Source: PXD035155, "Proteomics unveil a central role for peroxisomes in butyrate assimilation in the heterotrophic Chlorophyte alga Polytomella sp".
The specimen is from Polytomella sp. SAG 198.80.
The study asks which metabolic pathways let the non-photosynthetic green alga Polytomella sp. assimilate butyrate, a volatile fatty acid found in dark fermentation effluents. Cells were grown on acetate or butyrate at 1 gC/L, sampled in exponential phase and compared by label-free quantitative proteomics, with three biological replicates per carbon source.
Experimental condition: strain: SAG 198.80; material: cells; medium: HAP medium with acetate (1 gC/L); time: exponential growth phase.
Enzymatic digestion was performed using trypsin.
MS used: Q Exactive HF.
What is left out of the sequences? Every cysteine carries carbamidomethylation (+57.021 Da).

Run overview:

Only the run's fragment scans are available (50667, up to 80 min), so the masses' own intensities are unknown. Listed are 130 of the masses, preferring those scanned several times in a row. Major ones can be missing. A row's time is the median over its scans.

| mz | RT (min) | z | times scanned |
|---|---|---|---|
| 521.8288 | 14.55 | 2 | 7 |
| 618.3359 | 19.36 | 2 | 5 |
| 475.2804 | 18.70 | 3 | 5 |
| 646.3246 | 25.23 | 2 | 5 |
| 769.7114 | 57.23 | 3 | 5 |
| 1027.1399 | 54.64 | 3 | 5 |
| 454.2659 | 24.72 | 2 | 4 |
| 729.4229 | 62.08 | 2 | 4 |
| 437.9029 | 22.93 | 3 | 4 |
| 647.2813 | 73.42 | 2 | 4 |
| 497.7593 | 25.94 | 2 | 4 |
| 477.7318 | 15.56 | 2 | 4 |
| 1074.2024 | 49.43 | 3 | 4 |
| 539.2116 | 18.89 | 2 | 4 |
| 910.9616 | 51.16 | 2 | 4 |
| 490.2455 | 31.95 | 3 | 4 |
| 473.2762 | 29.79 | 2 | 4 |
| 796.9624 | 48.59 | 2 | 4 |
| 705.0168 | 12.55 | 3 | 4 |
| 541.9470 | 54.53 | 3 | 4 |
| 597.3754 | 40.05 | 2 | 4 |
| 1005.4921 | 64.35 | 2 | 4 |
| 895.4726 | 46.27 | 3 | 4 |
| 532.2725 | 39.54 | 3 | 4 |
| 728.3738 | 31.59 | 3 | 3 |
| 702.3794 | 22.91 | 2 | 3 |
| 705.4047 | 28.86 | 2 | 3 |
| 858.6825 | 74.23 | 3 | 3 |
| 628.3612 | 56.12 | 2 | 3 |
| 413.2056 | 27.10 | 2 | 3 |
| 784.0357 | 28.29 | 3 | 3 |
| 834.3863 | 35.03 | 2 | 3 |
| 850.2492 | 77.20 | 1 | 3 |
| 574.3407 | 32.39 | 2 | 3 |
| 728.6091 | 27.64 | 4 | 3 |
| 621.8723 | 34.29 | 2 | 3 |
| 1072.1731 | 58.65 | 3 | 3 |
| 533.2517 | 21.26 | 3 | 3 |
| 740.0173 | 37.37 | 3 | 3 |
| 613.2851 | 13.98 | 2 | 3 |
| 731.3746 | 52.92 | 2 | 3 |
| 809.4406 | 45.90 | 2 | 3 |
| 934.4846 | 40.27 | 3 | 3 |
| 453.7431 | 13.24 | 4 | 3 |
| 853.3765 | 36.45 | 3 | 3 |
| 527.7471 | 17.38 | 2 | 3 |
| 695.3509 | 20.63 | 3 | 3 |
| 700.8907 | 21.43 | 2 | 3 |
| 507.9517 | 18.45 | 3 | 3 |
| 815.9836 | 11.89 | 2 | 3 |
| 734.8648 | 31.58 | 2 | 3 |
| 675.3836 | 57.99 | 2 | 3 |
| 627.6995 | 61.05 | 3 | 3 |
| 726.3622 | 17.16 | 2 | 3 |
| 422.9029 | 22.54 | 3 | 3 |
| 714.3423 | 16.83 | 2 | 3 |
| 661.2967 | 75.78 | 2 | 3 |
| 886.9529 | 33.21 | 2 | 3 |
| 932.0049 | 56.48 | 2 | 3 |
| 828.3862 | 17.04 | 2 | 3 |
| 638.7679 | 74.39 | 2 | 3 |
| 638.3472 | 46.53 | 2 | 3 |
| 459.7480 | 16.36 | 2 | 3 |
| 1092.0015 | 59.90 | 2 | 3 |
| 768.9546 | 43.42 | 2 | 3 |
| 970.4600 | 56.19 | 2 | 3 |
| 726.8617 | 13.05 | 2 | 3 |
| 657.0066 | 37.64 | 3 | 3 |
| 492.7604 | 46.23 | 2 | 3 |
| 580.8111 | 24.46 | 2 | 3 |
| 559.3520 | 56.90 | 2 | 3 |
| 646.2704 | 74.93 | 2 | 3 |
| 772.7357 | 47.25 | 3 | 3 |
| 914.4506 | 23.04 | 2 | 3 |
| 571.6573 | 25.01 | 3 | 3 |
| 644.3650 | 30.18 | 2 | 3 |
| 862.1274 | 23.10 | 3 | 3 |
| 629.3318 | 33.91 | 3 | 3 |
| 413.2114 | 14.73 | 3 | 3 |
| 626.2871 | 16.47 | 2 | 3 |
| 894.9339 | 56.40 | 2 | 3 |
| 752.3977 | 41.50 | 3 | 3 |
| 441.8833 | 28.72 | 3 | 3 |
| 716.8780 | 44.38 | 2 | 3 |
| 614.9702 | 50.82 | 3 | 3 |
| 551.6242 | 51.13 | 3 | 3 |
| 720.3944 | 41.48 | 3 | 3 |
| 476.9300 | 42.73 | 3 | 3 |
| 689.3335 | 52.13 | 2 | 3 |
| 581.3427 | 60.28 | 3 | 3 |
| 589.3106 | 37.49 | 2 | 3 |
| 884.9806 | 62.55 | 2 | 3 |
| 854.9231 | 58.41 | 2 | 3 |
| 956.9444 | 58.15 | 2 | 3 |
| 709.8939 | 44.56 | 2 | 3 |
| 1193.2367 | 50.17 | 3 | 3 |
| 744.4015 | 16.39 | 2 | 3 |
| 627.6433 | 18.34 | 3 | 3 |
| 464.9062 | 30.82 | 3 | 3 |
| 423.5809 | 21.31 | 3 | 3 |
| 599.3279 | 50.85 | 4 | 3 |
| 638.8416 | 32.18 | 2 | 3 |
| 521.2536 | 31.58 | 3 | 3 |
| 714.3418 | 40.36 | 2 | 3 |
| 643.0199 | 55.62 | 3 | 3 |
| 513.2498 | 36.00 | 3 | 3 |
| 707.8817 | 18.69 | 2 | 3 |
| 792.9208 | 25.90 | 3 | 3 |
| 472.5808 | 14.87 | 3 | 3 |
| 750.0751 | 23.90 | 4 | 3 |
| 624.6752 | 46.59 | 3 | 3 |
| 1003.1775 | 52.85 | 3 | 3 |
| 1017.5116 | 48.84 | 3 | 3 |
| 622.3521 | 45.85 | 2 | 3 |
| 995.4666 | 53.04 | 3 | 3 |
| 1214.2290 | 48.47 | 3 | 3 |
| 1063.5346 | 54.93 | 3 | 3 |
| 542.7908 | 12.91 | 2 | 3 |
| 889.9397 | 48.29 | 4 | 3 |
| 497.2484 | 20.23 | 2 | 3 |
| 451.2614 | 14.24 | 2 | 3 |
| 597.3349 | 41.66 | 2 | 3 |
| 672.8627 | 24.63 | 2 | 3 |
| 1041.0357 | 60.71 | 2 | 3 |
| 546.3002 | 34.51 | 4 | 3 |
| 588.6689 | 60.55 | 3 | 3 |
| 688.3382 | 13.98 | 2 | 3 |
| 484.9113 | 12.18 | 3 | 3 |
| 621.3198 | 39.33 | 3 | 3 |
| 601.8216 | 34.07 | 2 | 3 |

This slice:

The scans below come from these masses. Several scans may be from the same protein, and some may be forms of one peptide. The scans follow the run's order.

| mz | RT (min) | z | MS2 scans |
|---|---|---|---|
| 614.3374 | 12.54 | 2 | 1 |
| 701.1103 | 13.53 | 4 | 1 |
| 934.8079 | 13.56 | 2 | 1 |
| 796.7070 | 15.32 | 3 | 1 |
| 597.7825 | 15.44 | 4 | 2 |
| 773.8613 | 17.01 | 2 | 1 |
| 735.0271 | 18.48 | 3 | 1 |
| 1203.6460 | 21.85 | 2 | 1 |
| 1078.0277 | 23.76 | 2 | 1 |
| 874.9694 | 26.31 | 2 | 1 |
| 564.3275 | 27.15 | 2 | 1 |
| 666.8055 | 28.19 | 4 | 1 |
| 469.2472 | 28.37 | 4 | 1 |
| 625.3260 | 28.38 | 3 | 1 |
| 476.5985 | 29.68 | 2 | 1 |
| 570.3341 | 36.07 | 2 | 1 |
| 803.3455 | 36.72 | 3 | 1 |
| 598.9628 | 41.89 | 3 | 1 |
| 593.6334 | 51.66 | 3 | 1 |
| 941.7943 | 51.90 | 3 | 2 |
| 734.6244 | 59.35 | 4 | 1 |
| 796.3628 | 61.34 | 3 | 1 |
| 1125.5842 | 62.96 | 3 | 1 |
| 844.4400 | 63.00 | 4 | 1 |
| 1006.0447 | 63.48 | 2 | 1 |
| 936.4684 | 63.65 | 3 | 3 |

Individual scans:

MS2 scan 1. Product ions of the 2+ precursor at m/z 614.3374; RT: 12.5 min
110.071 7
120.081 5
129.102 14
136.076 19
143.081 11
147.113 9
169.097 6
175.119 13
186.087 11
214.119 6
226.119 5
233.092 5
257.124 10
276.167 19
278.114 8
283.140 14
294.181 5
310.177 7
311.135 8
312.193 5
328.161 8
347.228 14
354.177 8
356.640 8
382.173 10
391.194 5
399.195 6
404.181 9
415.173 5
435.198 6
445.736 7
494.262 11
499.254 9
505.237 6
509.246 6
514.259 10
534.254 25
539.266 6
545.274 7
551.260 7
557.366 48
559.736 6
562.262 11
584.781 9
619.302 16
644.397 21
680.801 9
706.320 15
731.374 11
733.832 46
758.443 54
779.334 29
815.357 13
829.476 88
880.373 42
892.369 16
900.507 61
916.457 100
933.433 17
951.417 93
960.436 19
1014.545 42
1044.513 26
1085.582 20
Shortlist: {"AAANAANSPITVK": 0.99}
Source protein: PB1 domain-containing protein (PPAR00522_LOCUS13407, A0A7S0V5M7, Polytomella parva)
Fragment assignments: 129.102 = y1-H2O; 143.081 = b2; 147.113 = y1; 214.119 = b3; 257.124 = int. AAN; 294.181 = int. PIT-H2O; 311.135 = b4-NH3; 312.193 = int. PIT; 328.161 = b4; 347.228 = y3; 382.173 = b5-NH3; 399.195 = b5; 557.366 = y5; 644.397 = y6; 758.443 = y7; 829.476 = y8; 900.507 = y9; 1014.545 = y10; 1085.582 = y11

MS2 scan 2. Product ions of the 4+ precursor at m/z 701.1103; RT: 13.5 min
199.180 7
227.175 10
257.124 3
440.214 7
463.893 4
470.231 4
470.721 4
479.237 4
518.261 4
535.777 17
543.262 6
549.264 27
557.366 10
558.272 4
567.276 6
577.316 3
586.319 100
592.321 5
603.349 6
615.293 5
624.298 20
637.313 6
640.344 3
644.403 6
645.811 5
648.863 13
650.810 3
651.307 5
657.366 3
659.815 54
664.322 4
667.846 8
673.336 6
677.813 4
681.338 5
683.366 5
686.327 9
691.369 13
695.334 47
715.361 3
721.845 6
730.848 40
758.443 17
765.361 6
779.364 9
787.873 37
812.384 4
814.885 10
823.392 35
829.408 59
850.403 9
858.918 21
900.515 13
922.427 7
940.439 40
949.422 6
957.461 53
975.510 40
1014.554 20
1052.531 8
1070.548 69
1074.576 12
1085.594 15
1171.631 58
Against scan 1, this peptide measures about 1573.75 Da heavier. Recurring here: scan 1's y5, y6, y7, y9, y10 and y11.
Shortlist: {"GPAGRPHSASNTNAAANAAANAANSPITVK": 0.90}
Source protein: PB1 domain-containing protein (PPAR00522_LOCUS13407, A0A7S0V5M7, Polytomella parva)
Fragment assignments: 257.124 = int. NAA; 440.214 = b14 3+; 463.893 = b15 3+; 549.264 = b18 3+; 557.366 = y5; 558.272 = b12-H2O 2+; 567.276 = b12 2+; 615.293 = b13-H2O 2+; 624.298 = b13 2+; 644.403 = y6; 650.810 = b14-H2O 2+; 651.307 = b14-NH3 2+; 659.815 = b14 2+; 686.327 = b15-H2O 2+; 695.334 = b15 2+; 721.845 = b16-H2O 2+; 730.848 = b16 2+; 758.443 = y7; 779.364 = b17-NH3 2+; 787.873 = b17 2+; 814.885 = b18-NH3 2+; 823.392 = b18 2+; 850.403 = b19-NH3 2+; 858.918 = b19 2+; 900.515 = y9; 1014.554 = y10; 1085.594 = y11

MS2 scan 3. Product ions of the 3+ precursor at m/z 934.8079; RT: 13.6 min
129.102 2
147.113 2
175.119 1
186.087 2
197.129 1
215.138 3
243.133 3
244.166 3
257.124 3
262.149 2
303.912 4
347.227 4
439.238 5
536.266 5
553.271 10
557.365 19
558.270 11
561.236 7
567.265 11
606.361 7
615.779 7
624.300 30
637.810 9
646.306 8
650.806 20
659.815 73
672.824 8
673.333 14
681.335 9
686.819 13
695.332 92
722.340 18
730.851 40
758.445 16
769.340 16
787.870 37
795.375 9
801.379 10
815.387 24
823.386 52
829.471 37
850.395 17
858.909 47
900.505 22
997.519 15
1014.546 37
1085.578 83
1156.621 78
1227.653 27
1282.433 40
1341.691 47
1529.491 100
Shortlist: {"GPAGRPHSASNTNAAANAAANAANSPITVK as its M+1 isotope": 0.99}
Source protein: PB1 domain-containing protein (PPAR00522_LOCUS13407, A0A7S0V5M7, Polytomella parva)
Fragment assignments: 129.102 = y1-H2O; 147.113 = y1; 186.087 = int. NA; 197.129 = int. IT-H2O; 215.138 = int. IT; 257.124 = int. NAA; 347.227 = y3; 439.238 = b5; 557.365 = y5; 558.270 = b12-H2O 2+; 567.265 = b12 2+; 615.779 = b13-NH3 2+; 624.300 = b13 2+; 650.806 = b14-H2O 2+; 659.815 = b14 2+; 686.819 = b15-NH3 2+; 695.332 = b15 2+; 722.340 = b16-NH3 2+; 730.851 = b16 2+; 758.445 = y7; 787.870 = b17 2+; 823.386 = b18 2+; 829.471 = y8; 850.395 = b19-NH3 2+; 858.909 = b19 2+; 900.505 = y9; 997.519 = y10-NH3; 1014.546 = y10; 1085.578 = y11; 1156.621 = y12; 1227.653 = y13; 1341.691 = y14

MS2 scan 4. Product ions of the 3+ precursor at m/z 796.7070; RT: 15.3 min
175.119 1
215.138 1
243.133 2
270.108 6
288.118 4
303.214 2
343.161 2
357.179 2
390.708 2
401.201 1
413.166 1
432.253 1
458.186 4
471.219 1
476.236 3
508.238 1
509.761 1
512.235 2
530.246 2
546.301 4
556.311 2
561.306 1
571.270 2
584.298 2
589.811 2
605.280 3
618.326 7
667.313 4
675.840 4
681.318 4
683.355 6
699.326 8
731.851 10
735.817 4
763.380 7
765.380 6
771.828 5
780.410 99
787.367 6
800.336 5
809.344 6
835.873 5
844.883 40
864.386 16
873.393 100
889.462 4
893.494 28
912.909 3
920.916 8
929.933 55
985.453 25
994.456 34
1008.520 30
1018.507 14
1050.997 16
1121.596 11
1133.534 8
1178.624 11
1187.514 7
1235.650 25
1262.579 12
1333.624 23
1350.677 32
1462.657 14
Shortlist: {"ASEIELGPEEAEDERKEAEEK": 0.99}
Source protein: PB1 domain-containing protein (PPAR00522_LOCUS13407, A0A7S0V5M7, Polytomella parva)
Fragment assignments: 215.138 = int. EI-CO; 243.133 = int. EI; 270.108 = b3-H2O; 288.118 = b3; 401.201 = b4; 413.166 = int. GPEE; 476.236 = y4; 509.761 = y8 2+; 512.235 = b5-H2O; 530.246 = b5; 605.280 = y5; 667.313 = y11 2+; 835.873 = y14-H2O 2+; 844.883 = y14 2+; 864.386 = y15-H2O 2+; 873.393 = y15 2+; 889.462 = y7; 920.916 = y16-H2O 2+; 929.933 = y16 2+; 985.453 = y17-H2O 2+; 994.456 = y17 2+; 1018.507 = y8; 1050.997 = y18 2+; 1133.534 = y9; 1262.579 = y10; 1333.624 = y11; 1462.657 = y12

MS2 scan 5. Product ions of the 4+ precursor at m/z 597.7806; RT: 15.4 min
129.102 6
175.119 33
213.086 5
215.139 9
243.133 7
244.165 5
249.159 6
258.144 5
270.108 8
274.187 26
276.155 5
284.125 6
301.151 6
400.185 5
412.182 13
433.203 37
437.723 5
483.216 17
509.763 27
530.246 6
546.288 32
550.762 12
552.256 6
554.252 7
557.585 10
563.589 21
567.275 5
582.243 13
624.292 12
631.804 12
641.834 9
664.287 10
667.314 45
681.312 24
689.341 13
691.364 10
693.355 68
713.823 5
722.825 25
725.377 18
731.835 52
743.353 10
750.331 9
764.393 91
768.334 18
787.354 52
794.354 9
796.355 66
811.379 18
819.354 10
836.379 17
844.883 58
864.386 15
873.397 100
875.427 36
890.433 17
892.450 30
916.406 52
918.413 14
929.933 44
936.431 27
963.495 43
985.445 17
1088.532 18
Same neutral mass as scan 4, in a different charge state and at about the same time. The peaks in common include scan 4's b5, y8 2+, y11 2+, y14 2+, y15 2+ and y16 2+.
Shortlist: {"ASEIELGPEEAEDERKEAEEK": 0.99}
Source protein: PB1 domain-containing protein (PPAR00522_LOCUS13407, A0A7S0V5M7, Polytomella parva)
Fragment assignments: 129.102 = y1-H2O; 215.139 = int. EI-CO; 243.133 = int. EI; 258.144 = y2-H2O; 270.108 = b3-H2O; 276.155 = y2; 284.125 = int. GPE; 509.763 = y8 2+; 530.246 = b5; 563.589 = y14 3+; 567.275 = y9 2+; 667.314 = y11 2+; 722.825 = y12-H2O 2+; 731.835 = y12 2+; 787.354 = y13-H2O 2+; 796.355 = y13 2+; 844.883 = y14 2+; 864.386 = y15-H2O 2+; 873.397 = y15 2+; 929.933 = y16 2+; 985.445 = y17-H2O 2+
Probable co-eluting peptide: ETAQAFIGNDK (2+), giving 433.203 = y4; 546.288 = y5; 693.355 = y6; 764.393 = y7; 892.450 = y8

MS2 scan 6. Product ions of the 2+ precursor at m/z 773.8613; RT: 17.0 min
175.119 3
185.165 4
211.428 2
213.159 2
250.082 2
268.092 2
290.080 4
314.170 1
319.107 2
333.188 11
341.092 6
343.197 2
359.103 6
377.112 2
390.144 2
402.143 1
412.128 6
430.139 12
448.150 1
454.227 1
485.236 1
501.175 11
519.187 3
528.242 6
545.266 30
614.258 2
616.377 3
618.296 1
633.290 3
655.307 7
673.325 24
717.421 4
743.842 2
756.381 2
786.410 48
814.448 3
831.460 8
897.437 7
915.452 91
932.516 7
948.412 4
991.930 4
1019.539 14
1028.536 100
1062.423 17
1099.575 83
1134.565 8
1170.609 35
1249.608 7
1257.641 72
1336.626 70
Shortlist: {"ECSAALEIQPDSAR": 0.99}
Source protein: PB1 domain-containing protein (PPAR00522_LOCUS13407, A0A7S0V5M7, Polytomella parva)
Fragment assignments: 175.119 = y1; 290.080 = b2; 314.170 = int. ALE; 319.107 = int. CSA; 333.188 = y3; 343.197 = int. SAAL; 359.103 = b3-H2O; 377.112 = b3; 390.144 = int. CSAA; 430.139 = b4-H2O; 448.150 = b4; 454.227 = int. IQPD; 501.175 = b5-H2O; 519.187 = b5; 528.242 = y5-NH3; 545.266 = y5; 614.258 = b6-H2O; 673.325 = y6; 786.410 = y7; 897.437 = y8-H2O; 915.452 = y8; 1028.536 = y9; 1099.575 = y10; 1170.609 = y11; 1257.641 = y12

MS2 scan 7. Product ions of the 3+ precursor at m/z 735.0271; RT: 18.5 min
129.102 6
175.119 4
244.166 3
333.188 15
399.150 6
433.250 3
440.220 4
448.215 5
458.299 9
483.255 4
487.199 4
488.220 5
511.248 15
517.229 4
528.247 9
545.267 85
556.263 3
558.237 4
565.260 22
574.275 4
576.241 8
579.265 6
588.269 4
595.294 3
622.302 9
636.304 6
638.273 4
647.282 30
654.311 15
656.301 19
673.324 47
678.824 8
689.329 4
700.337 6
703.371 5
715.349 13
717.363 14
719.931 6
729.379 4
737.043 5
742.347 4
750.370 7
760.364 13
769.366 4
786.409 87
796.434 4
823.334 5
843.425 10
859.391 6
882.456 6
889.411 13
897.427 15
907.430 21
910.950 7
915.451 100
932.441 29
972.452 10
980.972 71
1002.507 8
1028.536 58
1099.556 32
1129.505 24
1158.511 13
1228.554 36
Relative to scan 6, the neutral mass is about 656.35 Da heavier. The peaks in common include scan 6's y1, y3, y5, y6, y8 and y9.
Shortlist: {"QSEAIKECSAALEIQPDSAR": 0.99}
Source protein: PB1 domain-containing protein (PPAR00522_LOCUS13407, A0A7S0V5M7, Polytomella parva)
Fragment assignments: 175.119 = y1; 333.188 = y3; 399.150 = b4-NH3; 448.215 = y4; 511.248 = b5-H2O; 517.229 = b9 2+; 545.267 = y5; 579.265 = b11-H2O 2+; 588.269 = b11 2+; 636.304 = b12-NH3 2+; 656.301 = y6-NH3; 673.324 = y6; 769.366 = b7-NH3; 915.451 = y8; 1028.536 = y9; 1158.511 = b11-NH3

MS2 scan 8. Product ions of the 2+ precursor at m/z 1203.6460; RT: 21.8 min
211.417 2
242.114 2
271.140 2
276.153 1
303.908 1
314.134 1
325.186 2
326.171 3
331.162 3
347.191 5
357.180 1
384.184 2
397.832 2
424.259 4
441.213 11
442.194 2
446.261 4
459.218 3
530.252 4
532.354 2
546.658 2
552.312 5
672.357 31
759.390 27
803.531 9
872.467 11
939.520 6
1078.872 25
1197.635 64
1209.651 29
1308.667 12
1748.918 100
Shortlist: {"STAAQAKPVQVQPVEISPEVAEK": 0.99}
Source protein: PB1 domain-containing protein (PPAR00522_LOCUS13407, A0A7S0V5M7, Polytomella parva)
Fragment assignments: 242.114 = b3-H2O; 271.140 = int. AAQ; 276.153 = y2; 314.134 = int. SPE; 325.186 = int. PVQ; 326.171 = int. PVE; 331.162 = b4; 347.191 = y3; 441.213 = b5-H2O; 442.194 = b5-NH3; 446.261 = y4; 459.218 = b5; 530.252 = b6; 552.312 = int. PVQVQ; 672.357 = y6; 759.390 = y7; 872.467 = y8; 1197.635 = y11; 1209.651 = b12; 1308.667 = y12-NH3; 1748.918 = y16

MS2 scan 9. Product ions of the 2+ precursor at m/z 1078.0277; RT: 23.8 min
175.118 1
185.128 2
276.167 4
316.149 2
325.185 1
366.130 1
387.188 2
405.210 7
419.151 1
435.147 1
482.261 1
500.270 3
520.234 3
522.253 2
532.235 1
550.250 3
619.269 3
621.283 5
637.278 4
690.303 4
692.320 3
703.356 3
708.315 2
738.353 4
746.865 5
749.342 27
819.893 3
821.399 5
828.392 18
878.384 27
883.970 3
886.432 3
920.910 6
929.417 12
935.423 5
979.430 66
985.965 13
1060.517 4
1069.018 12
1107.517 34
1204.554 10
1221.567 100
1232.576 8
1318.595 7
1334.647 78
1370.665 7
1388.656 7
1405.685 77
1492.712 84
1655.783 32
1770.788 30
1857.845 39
Shortlist: {"LALSDYSALNKTEGATDETR": 0.99}
Source protein: PB1 domain-containing protein (PPAR00522_LOCUS13407, A0A7S0V5M7, Polytomella parva)
Fragment assignments: 175.118 = y1; 185.128 = b2; 276.167 = y2; 316.149 = int. LSD; 366.130 = int. SDY; 387.188 = int. ALSD; 405.210 = y3; 482.261 = b5-H2O; 500.270 = b5; 520.234 = y4; 621.283 = y5; 692.320 = y6; 703.356 = y13 2+; 738.353 = y14-NH3 2+; 746.865 = y14 2+; 749.342 = y7; 819.893 = y15-NH3 2+; 821.399 = b8; 828.392 = y15 2+; 878.384 = y8; 920.910 = y17-NH3 2+; 929.417 = y17 2+; 979.430 = y9; 985.965 = y18 2+; 1069.018 = prec-H2O 2+; 1107.517 = y10; 1204.554 = y11-NH3; 1221.567 = y11; 1334.647 = y12; 1388.656 = y13-NH3; 1405.685 = y13; 1492.712 = y14; 1655.783 = y15; 1770.788 = y16; 1857.845 = y17

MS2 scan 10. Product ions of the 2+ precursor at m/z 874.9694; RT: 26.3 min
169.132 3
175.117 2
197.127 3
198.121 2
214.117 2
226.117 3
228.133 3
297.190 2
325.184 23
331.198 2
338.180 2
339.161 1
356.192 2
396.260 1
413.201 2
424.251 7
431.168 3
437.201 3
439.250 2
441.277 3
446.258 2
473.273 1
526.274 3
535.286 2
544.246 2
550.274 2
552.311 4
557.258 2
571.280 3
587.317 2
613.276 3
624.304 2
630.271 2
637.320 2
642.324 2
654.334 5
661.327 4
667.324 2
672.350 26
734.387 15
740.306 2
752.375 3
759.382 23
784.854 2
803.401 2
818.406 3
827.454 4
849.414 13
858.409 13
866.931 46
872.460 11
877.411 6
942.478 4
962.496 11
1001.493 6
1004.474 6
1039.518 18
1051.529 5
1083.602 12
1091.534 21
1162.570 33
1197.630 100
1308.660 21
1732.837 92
Against scan 8, this peptide measures about 657.35 Da lighter. The peaks in common include scan 8's y4, y6, y7, y8 and y11. Shifted by that mass: scan 8's b12 to 552.311 (b5 here).
Shortlist: {"PVQVQPVEISPEVAEK": 0.99}
Source protein: PB1 domain-containing protein (PPAR00522_LOCUS13407, A0A7S0V5M7, Polytomella parva)
Fragment assignments: 169.132 = a2; 197.127 = b2; 297.190 = a3; 325.184 = b3; 356.192 = int. QVQ; 396.260 = a4; 413.201 = int. SPEV; 424.251 = b4; 439.250 = int. PVEI; 446.258 = y4; 535.286 = b5-NH3; 552.311 = b5; 654.334 = y6-H2O; 672.350 = y6; 759.382 = y7; 872.460 = y8; 1197.630 = y11; 1308.660 = y12-NH3

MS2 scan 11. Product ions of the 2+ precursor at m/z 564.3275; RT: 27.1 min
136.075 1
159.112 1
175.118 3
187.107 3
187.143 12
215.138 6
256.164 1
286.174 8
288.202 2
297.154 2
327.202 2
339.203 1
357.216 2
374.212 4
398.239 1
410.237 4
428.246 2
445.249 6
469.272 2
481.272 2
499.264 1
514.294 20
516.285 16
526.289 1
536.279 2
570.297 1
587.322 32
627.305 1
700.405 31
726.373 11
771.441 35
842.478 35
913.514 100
Shortlist: {"TIAAALAAAGAAR": 0.99}
Source protein: PB1 domain-containing protein (PPAR00522_LOCUS13407, A0A7S0V5M7, Polytomella parva)
Fragment assignments: 175.118 = y1; 187.143 = a2; 215.138 = b2; 256.164 = int. IAA; 286.174 = b3; 327.202 = int. IAAA; 339.203 = b4-H2O; 374.212 = y4; 410.237 = b5-H2O; 428.246 = b5; 445.249 = y5; 499.264 = y6-NH3; 516.285 = y6; 570.297 = y7-NH3; 587.322 = y7; 700.405 = y8; 771.441 = y9; 842.478 = y10; 913.514 = y11

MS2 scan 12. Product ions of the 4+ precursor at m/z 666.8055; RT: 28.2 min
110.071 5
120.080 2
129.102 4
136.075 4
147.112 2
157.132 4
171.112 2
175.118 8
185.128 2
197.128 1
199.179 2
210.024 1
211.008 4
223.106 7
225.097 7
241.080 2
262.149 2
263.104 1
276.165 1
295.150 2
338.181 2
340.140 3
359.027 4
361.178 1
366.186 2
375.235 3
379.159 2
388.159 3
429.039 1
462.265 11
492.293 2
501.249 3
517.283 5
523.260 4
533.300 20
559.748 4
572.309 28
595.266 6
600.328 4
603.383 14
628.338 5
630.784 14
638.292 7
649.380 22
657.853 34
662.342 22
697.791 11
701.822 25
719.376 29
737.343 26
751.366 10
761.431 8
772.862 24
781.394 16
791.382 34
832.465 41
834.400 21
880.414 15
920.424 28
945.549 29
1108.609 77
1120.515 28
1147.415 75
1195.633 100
Shortlist: {"KKESGASDDEAAAAAAAAEEEEASLSR": 0.99}
Source protein: PB1 domain-containing protein (PPAR00522_LOCUS13407, A0A7S0V5M7, Polytomella parva)
Fragment assignments: 129.102 = b2 2+; 175.118 = y1; 262.149 = y2; 375.235 = y3; 462.265 = y4; 533.300 = y5; 559.748 = b11 2+; 595.266 = b12 2+; 630.784 = b13 2+; 662.342 = y6; 701.822 = b15 2+; 737.343 = b16 2+; 772.862 = b17 2+; 791.382 = y7; 920.424 = y8; 1120.515 = y10
Probable co-eluting peptide: HSYLANLPYVR (2+), giving 225.097 = b2; 388.159 = b3; 761.431 = y6; 832.465 = y7; 945.549 = y8; 1108.609 = y9; 1195.633 = y10

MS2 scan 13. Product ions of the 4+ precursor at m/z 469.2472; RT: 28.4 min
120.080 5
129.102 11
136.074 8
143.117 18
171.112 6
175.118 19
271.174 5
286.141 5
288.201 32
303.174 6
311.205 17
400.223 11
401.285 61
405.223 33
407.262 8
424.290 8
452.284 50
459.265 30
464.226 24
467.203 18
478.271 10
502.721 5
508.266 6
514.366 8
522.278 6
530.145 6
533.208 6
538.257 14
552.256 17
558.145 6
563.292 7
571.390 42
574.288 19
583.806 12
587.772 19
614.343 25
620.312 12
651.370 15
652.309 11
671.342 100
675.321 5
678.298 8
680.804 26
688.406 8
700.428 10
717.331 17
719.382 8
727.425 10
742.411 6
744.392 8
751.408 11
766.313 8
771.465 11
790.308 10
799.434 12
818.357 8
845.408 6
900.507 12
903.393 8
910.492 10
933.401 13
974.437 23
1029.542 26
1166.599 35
Shortlist: {"GLDTAIHHEEAEGLLLR": 0.99}
Source protein: PB1 domain-containing protein (PPAR00522_LOCUS13407, A0A7S0V5M7, Polytomella parva)
Fragment assignments: 143.117 = a2; 171.112 = b2; 175.118 = y1; 271.174 = y2-NH3; 286.141 = b3; 288.201 = y2; 401.285 = y3; 514.366 = y4; 533.208 = int. HHEE; 552.256 = b10 2+; 571.390 = y5; 583.806 = y10 2+; 587.772 = b11 2+; 680.804 = b13 2+; 700.428 = y6; 744.392 = y13 2+; 771.465 = y7; 845.408 = b8; 900.507 = y8; 1029.542 = y9; 1166.599 = y10

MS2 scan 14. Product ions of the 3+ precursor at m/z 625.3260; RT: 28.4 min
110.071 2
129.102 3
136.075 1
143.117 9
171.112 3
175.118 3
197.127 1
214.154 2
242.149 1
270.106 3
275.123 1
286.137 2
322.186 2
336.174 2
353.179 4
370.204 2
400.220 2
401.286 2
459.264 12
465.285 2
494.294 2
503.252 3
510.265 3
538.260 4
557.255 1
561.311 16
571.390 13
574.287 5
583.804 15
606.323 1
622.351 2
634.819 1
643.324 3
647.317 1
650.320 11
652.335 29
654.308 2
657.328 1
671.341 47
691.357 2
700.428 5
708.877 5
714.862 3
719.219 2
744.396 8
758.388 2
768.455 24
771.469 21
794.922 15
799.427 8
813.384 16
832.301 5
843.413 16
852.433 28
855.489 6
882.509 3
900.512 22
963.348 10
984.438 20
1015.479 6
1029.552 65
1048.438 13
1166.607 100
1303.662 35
The same neutral mass as scan 13, at another charge and at about the same time. Shared peaks include that scan's y5, y6, y7, y8, y9, y10, y10 2+ and y13 2+.
Shortlist: {"GLDTAIHHEEAEGLLLR": 0.99}
Source protein: PB1 domain-containing protein (PPAR00522_LOCUS13407, A0A7S0V5M7, Polytomella parva)
Fragment assignments: 110.071 = imm H; 143.117 = a2; 171.112 = b2; 175.118 = y1; 275.123 = int. HH; 286.137 = b3; 322.186 = int. AIH; 401.286 = y3; 571.390 = y5; 583.804 = y10 2+; 606.323 = y16 3+; 643.324 = y11-H2O 2+; 652.335 = y11 2+; 700.428 = y6; 708.877 = y12 2+; 744.396 = y13 2+; 771.469 = y7; 794.922 = y14 2+; 852.433 = y15 2+; 882.509 = y8-H2O; 900.512 = y8; 1029.552 = y9; 1166.607 = y10; 1303.662 = y11

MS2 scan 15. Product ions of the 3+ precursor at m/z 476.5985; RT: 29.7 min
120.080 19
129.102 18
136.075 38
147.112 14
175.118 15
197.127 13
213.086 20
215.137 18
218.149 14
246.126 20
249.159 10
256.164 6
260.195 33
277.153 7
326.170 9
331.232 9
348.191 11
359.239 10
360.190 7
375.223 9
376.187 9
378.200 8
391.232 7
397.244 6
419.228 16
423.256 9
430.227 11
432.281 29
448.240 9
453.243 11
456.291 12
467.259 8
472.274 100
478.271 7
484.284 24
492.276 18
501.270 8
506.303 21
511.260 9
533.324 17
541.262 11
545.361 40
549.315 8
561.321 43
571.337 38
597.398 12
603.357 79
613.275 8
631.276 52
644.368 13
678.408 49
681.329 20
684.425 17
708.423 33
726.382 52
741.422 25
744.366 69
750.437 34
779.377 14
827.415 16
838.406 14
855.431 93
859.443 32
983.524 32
Shortlist: {"CKVDAGLLVPDIK": 0.99}
Source protein: PB1 domain-containing protein (PPAR00522_LOCUS13407, A0A7S0V5M7, Polytomella parva)
Fragment assignments: 129.102 = y1-H2O; 147.112 = y1; 260.195 = y2; 326.170 = int. PDI; 375.223 = y3; 423.256 = y12 3+; 472.274 = y4; 571.337 = y5; 613.275 = b6-H2O; 684.425 = y6; 744.366 = b7

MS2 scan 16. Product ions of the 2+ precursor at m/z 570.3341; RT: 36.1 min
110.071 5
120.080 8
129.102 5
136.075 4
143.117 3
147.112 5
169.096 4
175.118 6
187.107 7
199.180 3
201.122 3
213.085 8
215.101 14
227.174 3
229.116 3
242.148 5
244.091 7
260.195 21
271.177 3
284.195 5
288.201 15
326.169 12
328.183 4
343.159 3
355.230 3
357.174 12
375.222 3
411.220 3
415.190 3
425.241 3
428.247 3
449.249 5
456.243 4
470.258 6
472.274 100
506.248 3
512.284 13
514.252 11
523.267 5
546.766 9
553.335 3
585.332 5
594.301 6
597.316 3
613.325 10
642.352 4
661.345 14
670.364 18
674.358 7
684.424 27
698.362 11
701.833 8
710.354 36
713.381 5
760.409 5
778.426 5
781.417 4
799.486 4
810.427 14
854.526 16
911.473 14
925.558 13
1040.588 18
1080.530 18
Compared with scan 15, the neutral mass is about 288.12 Da lighter. Shared peaks include scan 15's y1, y2, y3, y4 and y6. Shifted by that mass: scan 15's b7 to 456.243 (b5 here).
Shortlist: {"VDAGLLVPDIK": 0.99}
Source protein: PB1 domain-containing protein (PPAR00522_LOCUS13407, A0A7S0V5M7, Polytomella parva)
Fragment assignments: 129.102 = y1-H2O; 147.112 = y1; 187.107 = a2; 199.180 = int. LL-CO; 201.122 = int. DI-CO; 213.085 = int. PD; 215.101 = b2; 227.174 = int. LL; 229.116 = int. DI; 242.148 = int. AGL; 244.091 = int. DAG; 260.195 = y2; 284.195 = int. GLL; 326.169 = int. PDI; 343.159 = b4; 355.230 = int. AGLL; 357.174 = int. DAGL; 375.222 = y3; 428.247 = a5; 456.243 = b5; 472.274 = y4; 512.284 = y10-NH3 2+; 553.335 = y5-H2O; 684.424 = y6; 854.526 = y8; 925.558 = y9; 1040.588 = y10

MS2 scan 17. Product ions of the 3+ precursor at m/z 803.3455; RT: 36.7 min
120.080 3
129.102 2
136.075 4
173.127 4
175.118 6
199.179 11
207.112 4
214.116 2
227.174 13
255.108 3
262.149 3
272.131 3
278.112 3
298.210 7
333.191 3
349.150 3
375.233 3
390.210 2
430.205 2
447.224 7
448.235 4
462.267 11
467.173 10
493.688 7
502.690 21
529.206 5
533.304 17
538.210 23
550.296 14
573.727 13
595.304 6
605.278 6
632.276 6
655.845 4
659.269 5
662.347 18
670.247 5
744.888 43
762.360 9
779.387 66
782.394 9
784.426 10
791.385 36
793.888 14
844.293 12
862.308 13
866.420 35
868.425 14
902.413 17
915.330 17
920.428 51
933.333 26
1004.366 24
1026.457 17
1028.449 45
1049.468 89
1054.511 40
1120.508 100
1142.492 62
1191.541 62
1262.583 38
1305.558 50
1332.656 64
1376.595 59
Against scan 12, the neutral mass is about 256.18 Da lighter. The peaks in common include scan 12's y2, y3, y4, y5, y6, y7, y8 and y10.
Shortlist: {"ESGASDDEAAAAAAAAEEEEASLSR": 0.99}
Source protein: PB1 domain-containing protein (PPAR00522_LOCUS13407, A0A7S0V5M7, Polytomella parva)
Fragment assignments: 175.118 = y1; 214.116 = int. AAA; 262.149 = y2; 375.233 = y3; 462.267 = y4; 533.304 = y5; 662.347 = y6; 791.385 = y7; 844.293 = b9-H2O; 862.308 = b9; 902.413 = y8-H2O; 915.330 = b10-H2O; 920.428 = y8; 933.333 = b10; 1004.366 = b11; 1049.468 = y9; 1120.508 = y10; 1191.541 = y11; 1262.583 = y12

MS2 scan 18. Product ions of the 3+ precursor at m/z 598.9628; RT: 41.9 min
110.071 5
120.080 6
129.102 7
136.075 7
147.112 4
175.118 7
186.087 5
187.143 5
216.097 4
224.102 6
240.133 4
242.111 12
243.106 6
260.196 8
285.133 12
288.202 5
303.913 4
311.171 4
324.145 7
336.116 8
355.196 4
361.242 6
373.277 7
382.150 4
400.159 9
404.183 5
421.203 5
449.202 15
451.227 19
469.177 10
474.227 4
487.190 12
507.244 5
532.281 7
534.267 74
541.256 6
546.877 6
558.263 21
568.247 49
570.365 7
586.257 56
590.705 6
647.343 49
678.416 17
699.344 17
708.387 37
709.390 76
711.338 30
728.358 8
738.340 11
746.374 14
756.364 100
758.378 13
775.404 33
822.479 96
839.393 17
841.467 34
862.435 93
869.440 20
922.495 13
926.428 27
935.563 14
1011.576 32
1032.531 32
Shortlist: {"HFDSVIGLSQLM(ox)FER": 0.99}
Source protein: PB1 domain-containing protein (PPAR00522_LOCUS13407, A0A7S0V5M7, Polytomella parva)
Fragment assignments: 110.071 = imm H; 120.080 = imm F; 175.118 = y1; 285.133 = b2; 382.150 = b3-H2O; 400.159 = b3; 449.202 = int. FDSV; 451.227 = y3; 469.177 = b4-H2O; 487.190 = b4; 534.267 = y4-CH4SO; 558.263 = a5; 568.247 = b5-H2O; 586.257 = b5; 647.343 = y5-CH4SO; 699.344 = b6; 711.338 = y5; 756.364 = b7; 775.404 = y6-CH4SO; 839.393 = y6; 862.435 = y7-CH4SO; 869.440 = b8; 926.428 = y7

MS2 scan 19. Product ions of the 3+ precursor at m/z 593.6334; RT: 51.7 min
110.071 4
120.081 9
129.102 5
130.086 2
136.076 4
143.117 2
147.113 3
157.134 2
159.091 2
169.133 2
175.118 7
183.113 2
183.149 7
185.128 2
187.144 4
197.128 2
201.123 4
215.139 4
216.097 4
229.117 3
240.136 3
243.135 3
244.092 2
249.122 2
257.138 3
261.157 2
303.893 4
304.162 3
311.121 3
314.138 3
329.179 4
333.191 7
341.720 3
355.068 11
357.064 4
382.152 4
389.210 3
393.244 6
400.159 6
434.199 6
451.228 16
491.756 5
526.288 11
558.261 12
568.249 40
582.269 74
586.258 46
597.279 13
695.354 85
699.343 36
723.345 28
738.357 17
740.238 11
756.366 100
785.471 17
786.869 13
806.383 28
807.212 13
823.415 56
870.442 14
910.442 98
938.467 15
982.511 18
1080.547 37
Against scan 18, this peptide measures about 15.99 Da lighter. Shared peaks include that scan's b3, b5, b6, b7, y1 and y3. Moved by the same mass: that scan's y5 to 695.354, y6 to 823.415, y7 to 910.442.
Shortlist: {"HFDSVIGLSQLMFER": 0.99}
Source protein: PB1 domain-containing protein (PPAR00522_LOCUS13407, A0A7S0V5M7, Polytomella parva)
Fragment assignments: 110.071 = imm H; 120.081 = imm F; 175.118 = y1; 183.113 = int. LS-H2O; 201.123 = int. LS; 216.097 = int. SQ; 257.138 = a2; 304.162 = y2; 329.179 = int. LSQ; 382.152 = b3-H2O; 400.159 = b3; 434.199 = y3-NH3; 451.228 = y3; 568.249 = b5-H2O; 582.269 = y4; 586.258 = b5; 695.354 = y5; 699.343 = b6; 756.366 = b7; 806.383 = y6-NH3; 823.415 = y6; 910.442 = y7; 938.467 = b9-H2O; 1080.547 = y9

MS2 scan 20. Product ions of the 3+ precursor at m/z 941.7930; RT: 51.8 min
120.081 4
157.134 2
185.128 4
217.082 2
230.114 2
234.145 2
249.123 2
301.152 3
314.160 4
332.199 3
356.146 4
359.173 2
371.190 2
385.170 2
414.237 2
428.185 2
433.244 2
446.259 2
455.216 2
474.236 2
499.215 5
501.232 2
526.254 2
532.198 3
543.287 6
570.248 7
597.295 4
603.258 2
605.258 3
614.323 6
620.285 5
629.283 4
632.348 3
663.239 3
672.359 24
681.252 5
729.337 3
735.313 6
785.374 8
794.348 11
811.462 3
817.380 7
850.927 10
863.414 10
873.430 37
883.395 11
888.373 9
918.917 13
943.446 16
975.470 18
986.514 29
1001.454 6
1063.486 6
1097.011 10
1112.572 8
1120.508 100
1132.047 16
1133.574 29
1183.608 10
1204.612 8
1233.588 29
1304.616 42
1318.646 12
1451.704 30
Shortlist: {"ALFTQALELADQAM(ox)AIGAEKDQEESK": 0.99}
Source protein: PB1 domain-containing protein (PPAR00522_LOCUS13407, A0A7S0V5M7, Polytomella parva)
Fragment assignments: 120.081 = imm F; 157.134 = a2; 185.128 = b2; 230.114 = int. TQ; 234.145 = y2; 249.123 = int. FT; 301.152 = int. TQA; 332.199 = b3; 371.190 = int. IGAE; 414.237 = int. TQAL; 433.244 = b4; 501.232 = int. EKDQ; 543.287 = b5-H2O; 603.258 = y5-NH3; 614.323 = b6-H2O; 620.285 = y5; 632.348 = b6; 735.313 = y6; 817.380 = y15-NH3 2+; 863.414 = y7; 883.395 = y16 2+; 918.917 = y17 2+; 975.470 = y18 2+; 1063.486 = y9; 1120.508 = y10; 1132.047 = y21 2+; 1233.588 = y11; 1304.616 = y12
Probable co-eluting peptide: SEFEGMLEQAPSEANAFLSNPEEVAK (3+), giving 217.082 = b2; 446.259 = y4; 672.359 = y6; 681.252 = b6; 873.430 = y8; 986.514 = y9; 1133.574 = y10; 1204.612 = y11

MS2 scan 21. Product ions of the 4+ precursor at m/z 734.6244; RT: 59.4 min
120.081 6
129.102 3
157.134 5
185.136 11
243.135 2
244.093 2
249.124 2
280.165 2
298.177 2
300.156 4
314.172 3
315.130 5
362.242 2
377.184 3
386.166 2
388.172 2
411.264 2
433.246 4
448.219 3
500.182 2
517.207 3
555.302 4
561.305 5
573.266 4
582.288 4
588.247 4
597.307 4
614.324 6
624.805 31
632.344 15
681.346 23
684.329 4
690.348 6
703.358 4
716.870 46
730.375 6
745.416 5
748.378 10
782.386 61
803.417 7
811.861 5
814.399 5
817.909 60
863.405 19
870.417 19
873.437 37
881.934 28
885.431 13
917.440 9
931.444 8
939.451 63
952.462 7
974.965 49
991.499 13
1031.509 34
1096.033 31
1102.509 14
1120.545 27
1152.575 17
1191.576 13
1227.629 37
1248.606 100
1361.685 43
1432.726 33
Compared with scan 20, this peptide measures about 112.11 Da heavier. The peaks in common include that scan's b4 and b6. Shifted by that mass, divided by the ion's charge: that scan's y16 2+ to 939.451 (y17 2+ here), y17 2+ to 974.965 (y18 2+ here), y18 2+ to 1031.509 (y19 2+ here).
Shortlist: {"ALFTQALELADQAMAIGAEKDQEESKK": 0.99}
Source protein: PB1 domain-containing protein (PPAR00522_LOCUS13407, A0A7S0V5M7, Polytomella parva)
Fragment assignments: 120.081 = imm F; 129.102 = y1-H2O; 157.134 = a2; 243.135 = int. LE; 244.093 = int. DQ; 249.124 = int. FT; 300.156 = int. LAD; 314.172 = int. ALE; 315.130 = int. ADQ; 362.242 = y3; 377.184 = int. FTQ; 386.166 = int. ADQA; 433.246 = b4; 448.219 = int. FTQA; 561.305 = b5; 614.324 = b6-H2O; 624.805 = y11 2+; 632.344 = b6; 681.346 = y12 2+; 716.870 = y13 2+; 730.375 = prec-NH3 4+; 745.416 = b7; 748.378 = y6; 782.386 = y14 2+; 817.909 = y15 2+; 863.405 = y7; 873.437 = y16-NH3 2+; 881.934 = y16 2+; 939.451 = y17 2+; 974.965 = y18 2+; 991.499 = y8; 1031.509 = y19 2+; 1096.033 = y20 2+; 1120.545 = y9; 1152.575 = y21 2+; 1191.576 = y10; 1248.606 = y11; 1361.685 = y12; 1432.726 = y13

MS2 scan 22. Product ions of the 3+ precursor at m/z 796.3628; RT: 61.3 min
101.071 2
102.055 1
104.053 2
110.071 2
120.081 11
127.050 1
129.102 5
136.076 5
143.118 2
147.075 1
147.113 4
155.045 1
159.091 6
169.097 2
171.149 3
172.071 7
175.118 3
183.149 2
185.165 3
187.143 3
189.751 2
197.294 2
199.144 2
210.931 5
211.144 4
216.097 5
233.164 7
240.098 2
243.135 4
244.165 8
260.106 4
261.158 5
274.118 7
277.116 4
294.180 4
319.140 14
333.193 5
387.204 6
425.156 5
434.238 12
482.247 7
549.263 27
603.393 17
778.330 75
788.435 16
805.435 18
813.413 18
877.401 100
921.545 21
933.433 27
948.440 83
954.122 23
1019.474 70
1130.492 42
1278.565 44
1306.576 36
Shortlist: {"GNFLFEWSQMQAAVNDDTWK": 0.99}
Source protein: PB1 domain-containing protein (PPAR00522_LOCUS13407, A0A7S0V5M7, Polytomella parva)
Fragment assignments: 101.071 = imm Q; 102.055 = imm E; 104.053 = imm M; 120.081 = imm F; 129.102 = y1-H2O; 147.113 = y1; 155.045 = b2-NH3; 159.091 = imm W; 172.071 = b2; 216.097 = int. SQ; 233.164 = int. FL-CO; 260.106 = int. QM; 261.158 = int. FL; 274.118 = int. WS; 277.116 = int. FE; 319.140 = b3; 333.193 = y2; 434.238 = y3; 549.263 = y4; 778.330 = y6; 877.401 = y7; 948.440 = y8; 1019.474 = y9; 1130.492 = y10-NH3; 1278.565 = y11

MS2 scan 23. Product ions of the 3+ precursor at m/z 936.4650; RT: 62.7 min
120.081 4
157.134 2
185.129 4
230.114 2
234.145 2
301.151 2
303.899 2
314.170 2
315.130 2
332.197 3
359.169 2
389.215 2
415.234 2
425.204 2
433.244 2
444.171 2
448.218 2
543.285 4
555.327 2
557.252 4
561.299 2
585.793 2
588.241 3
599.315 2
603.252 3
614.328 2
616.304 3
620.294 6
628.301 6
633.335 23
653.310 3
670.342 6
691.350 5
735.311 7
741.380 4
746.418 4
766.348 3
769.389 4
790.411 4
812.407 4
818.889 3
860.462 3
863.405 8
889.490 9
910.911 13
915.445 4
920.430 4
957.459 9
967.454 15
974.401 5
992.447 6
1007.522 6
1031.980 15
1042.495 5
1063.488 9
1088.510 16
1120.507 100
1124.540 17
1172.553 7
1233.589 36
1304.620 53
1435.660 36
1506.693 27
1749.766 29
Compared with scan 20, this peptide measures about 15.98 Da lighter. Recurring here: that scan's y2, y5, y6, y7, y9, y10, y11 and y12. Moved by the same mass, divided by the ion's charge: scan 20's y17 2+ to 910.911.
Shortlist: {"ALFTQALELADQAMAIGAEKDQEESK": 0.99}
Source protein: PB1 domain-containing protein (PPAR00522_LOCUS13407, A0A7S0V5M7, Polytomella parva)
Fragment assignments: 120.081 = imm F; 157.134 = a2; 185.129 = b2; 230.114 = int. TQ; 234.145 = y2; 301.151 = int. TQA; 314.170 = int. ALE; 315.130 = int. ADQ; 332.197 = b3; 415.234 = b4-H2O; 433.244 = b4; 448.218 = int. FTQA; 543.285 = b5-H2O; 561.299 = b5; 603.252 = y5-NH3; 614.328 = b6-H2O; 620.294 = y5; 735.311 = y6; 863.405 = y7; 910.911 = y17 2+; 967.454 = y18 2+; 992.447 = y8; 1031.980 = y19 2+; 1063.488 = y9; 1088.510 = y20 2+; 1120.507 = y10; 1233.589 = y11; 1304.620 = y12; 1435.660 = y13; 1506.693 = y14; 1749.766 = y16

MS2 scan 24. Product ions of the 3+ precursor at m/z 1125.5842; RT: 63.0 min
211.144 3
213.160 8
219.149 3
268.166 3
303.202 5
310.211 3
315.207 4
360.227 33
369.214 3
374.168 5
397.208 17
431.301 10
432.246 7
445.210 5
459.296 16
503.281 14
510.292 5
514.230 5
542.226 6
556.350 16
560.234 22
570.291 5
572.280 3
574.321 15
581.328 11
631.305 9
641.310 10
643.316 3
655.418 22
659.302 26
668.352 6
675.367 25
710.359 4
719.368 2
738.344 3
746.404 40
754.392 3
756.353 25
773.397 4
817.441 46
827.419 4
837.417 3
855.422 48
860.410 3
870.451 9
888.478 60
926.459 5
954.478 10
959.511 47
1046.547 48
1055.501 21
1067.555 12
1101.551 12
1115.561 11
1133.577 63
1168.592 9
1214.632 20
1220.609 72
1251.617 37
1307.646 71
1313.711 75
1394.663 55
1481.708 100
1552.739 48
Shortlist: {"LVFVPVPFEADVPLGELASSSSSSAAAATAAEGVK": 0.99}
Source protein: PB1 domain-containing protein (PPAR00522_LOCUS13407, A0A7S0V5M7, Polytomella parva)
Fragment assignments: 211.144 = int. PL; 213.160 = b2; 268.166 = int. PLG; 303.202 = y3; 310.211 = int. VPL; 360.227 = b3; 374.168 = int. PFE; 397.208 = int. PLGE; 431.301 = a4; 432.246 = y4; 445.210 = int. PFEA; 459.296 = b4; 503.281 = y5; 510.292 = int. PLGEL; 556.350 = b5; 560.234 = int. PFEAD; 570.291 = int. PVPFE; 574.321 = y6; 581.328 = int. PLGELA; 655.418 = b6; 659.302 = int. PFEADV; 675.367 = y7; 746.404 = y8; 817.441 = y9; 888.478 = y10; 959.511 = y11; 1046.547 = y12; 1115.561 = y13-H2O; 1133.577 = y13; 1220.609 = y14; 1307.646 = y15; 1313.711 = b12; 1394.663 = y16; 1481.708 = y17; 1552.739 = y18

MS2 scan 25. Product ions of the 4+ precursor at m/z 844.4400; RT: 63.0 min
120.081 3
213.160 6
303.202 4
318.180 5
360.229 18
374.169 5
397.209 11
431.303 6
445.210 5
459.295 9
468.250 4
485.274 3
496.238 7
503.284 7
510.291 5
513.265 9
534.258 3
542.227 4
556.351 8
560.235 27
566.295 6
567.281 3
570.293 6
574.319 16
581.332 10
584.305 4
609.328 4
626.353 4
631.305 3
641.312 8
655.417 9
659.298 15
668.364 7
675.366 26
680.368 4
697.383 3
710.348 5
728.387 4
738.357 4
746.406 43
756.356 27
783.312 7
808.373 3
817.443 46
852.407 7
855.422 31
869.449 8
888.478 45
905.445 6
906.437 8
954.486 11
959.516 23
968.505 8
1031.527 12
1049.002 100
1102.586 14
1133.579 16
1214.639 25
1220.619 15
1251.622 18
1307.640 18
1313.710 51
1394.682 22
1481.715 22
The same neutral mass as scan 24, in a different charge state and at about the same time. Shared peaks include that scan's y9, y10, y11, y13, y14, y15, y16 and y17.
Shortlist: {"LVFVPVPFEADVPLGELASSSSSSAAAATAAEGVK": 0.99}
Source protein: PB1 domain-containing protein (PPAR00522_LOCUS13407, A0A7S0V5M7, Polytomella parva)
Fragment assignments: 120.081 = imm F; 213.160 = b2; 303.202 = y3; 360.229 = b3; 374.169 = int. PFE; 397.209 = int. PLGE; 431.303 = a4; 445.210 = int. PFEA; 459.295 = b4; 485.274 = y5-H2O; 503.284 = y5; 510.291 = int. PLGEL; 556.351 = b5; 560.235 = int. PFEAD; 570.293 = int. PVPFE; 574.319 = y6; 581.332 = int. PLGELA; 655.417 = b6; 675.366 = y7; 728.387 = y8-H2O; 746.406 = y8; 817.443 = y9; 888.478 = y10; 959.516 = y11; 1031.527 = y23 2+; 1133.579 = y13; 1214.639 = b11; 1220.619 = y14; 1307.640 = y15; 1313.710 = b12; 1394.682 = y16; 1481.715 = y17

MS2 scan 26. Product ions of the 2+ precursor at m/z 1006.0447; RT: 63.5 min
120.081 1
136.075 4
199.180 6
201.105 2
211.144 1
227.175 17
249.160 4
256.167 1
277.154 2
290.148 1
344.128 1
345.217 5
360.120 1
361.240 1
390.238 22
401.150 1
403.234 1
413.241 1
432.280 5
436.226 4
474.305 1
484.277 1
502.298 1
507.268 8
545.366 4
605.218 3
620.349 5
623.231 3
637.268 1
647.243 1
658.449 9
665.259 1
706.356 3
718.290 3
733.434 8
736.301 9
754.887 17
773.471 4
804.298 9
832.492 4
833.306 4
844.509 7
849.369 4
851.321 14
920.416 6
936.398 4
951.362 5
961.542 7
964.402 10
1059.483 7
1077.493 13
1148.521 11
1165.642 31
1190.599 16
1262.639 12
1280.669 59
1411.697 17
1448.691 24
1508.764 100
Shortlist: {"LIYLPMN(deam)GTYADLLALTK": 0.99}
Source protein: PB1 domain-containing protein (PPAR00522_LOCUS13407, A0A7S0V5M7, Polytomella parva)
Fragment assignments: 136.075 = imm Y; 199.180 = a2; 211.144 = int. LP; 227.175 = b2; 249.160 = int. IY-CO; 277.154 = int. IY; 344.128 = int. PMN(deam); 361.240 = y3; 390.238 = b3; 401.150 = int. PMN(deam)G; 413.241 = int. ADLL; 432.280 = y4; 545.366 = y5; 658.449 = y6; 665.259 = int. PMN(deam)GTY; 706.356 = y13 2+; 754.887 = y14 2+; 773.471 = y7; 844.509 = y8; 1165.642 = y11; 1280.669 = y12; 1411.697 = y13; 1448.691 = b13-H2O; 1508.764 = y14

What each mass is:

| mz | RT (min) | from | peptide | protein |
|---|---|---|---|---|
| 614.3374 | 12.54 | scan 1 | AAANAANSPITVK | PB1 domain-containing protein (A0A7S0V5M7) |
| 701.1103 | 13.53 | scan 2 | GPAGRPHSASNTNAAANAAANAANSPITVK | PB1 domain-containing protein (A0A7S0V5M7) |
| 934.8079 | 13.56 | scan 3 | GPAGRPHSASNTNAAANAAANAANSPITVK as its M+1 isotope | PB1 domain-containing protein (A0A7S0V5M7) |
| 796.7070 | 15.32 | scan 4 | ASEIELGPEEAEDERKEAEEK | PB1 domain-containing protein (A0A7S0V5M7) |
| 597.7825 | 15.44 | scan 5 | ASEIELGPEEAEDERKEAEEK | PB1 domain-containing protein (A0A7S0V5M7) |
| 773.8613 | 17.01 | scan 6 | ECSAALEIQPDSAR | PB1 domain-containing protein (A0A7S0V5M7) |
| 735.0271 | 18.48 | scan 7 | QSEAIKECSAALEIQPDSAR | PB1 domain-containing protein (A0A7S0V5M7) |
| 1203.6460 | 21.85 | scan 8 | STAAQAKPVQVQPVEISPEVAEK | PB1 domain-containing protein (A0A7S0V5M7) |
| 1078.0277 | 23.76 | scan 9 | LALSDYSALNKTEGATDETR | PB1 domain-containing protein (A0A7S0V5M7) |
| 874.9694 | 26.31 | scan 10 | PVQVQPVEISPEVAEK | PB1 domain-containing protein (A0A7S0V5M7) |
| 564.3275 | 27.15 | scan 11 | TIAAALAAAGAAR | PB1 domain-containing protein (A0A7S0V5M7) |
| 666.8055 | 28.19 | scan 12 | KKESGASDDEAAAAAAAAEEEEASLSR | PB1 domain-containing protein (A0A7S0V5M7) |
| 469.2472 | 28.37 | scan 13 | GLDTAIHHEEAEGLLLR | PB1 domain-containing protein (A0A7S0V5M7) |
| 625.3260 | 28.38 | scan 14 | GLDTAIHHEEAEGLLLR | PB1 domain-containing protein (A0A7S0V5M7) |
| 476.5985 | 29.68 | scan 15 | CKVDAGLLVPDIK | PB1 domain-containing protein (A0A7S0V5M7) |
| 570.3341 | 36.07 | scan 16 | VDAGLLVPDIK | PB1 domain-containing protein (A0A7S0V5M7) |
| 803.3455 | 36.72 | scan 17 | ESGASDDEAAAAAAAAEEEEASLSR | PB1 domain-containing protein (A0A7S0V5M7) |
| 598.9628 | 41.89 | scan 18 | HFDSVIGLSQLM(ox)FER | PB1 domain-containing protein (A0A7S0V5M7) |
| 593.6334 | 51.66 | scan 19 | HFDSVIGLSQLMFER | PB1 domain-containing protein (A0A7S0V5M7) |
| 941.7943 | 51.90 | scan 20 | ALFTQALELADQAM(ox)AIGAEKDQEESK | PB1 domain-containing protein (A0A7S0V5M7) |
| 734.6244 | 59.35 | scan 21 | ALFTQALELADQAMAIGAEKDQEESKK | PB1 domain-containing protein (A0A7S0V5M7) |
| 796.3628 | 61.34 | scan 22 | GNFLFEWSQMQAAVNDDTWK | PB1 domain-containing protein (A0A7S0V5M7) |
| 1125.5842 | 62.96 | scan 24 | LVFVPVPFEADVPLGELASSSSSSAAAATAAEGVK | PB1 domain-containing protein (A0A7S0V5M7) |
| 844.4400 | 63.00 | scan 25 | LVFVPVPFEADVPLGELASSSSSSAAAATAAEGVK | PB1 domain-containing protein (A0A7S0V5M7) |
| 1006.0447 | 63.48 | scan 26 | LIYLPMN(deam)GTYADLLALTK | PB1 domain-containing protein (A0A7S0V5M7) |
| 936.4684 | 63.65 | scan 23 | ALFTQALELADQAMAIGAEKDQEESK | PB1 domain-containing protein (A0A7S0V5M7) |

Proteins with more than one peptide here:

- Scans 1, 2, 3, 4, 5, 6, 7, 8, 9, 10, 11, 12, 13, 14, 15, 16, 17, 18, 19, 20, 21, 22, 23, 24, 25 and 26: 20 peptides of PB1 domain-containing protein (PPAR00522_LOCUS13407, A0A7S0V5M7, Polytomella parva). These scans cover residues 7-29, 84-103, 120-139, 149-161, 163-192, 201-218, 280-314, 350-366, 432-459, 509-562, 569-588 and 618-638 of its 686 residues.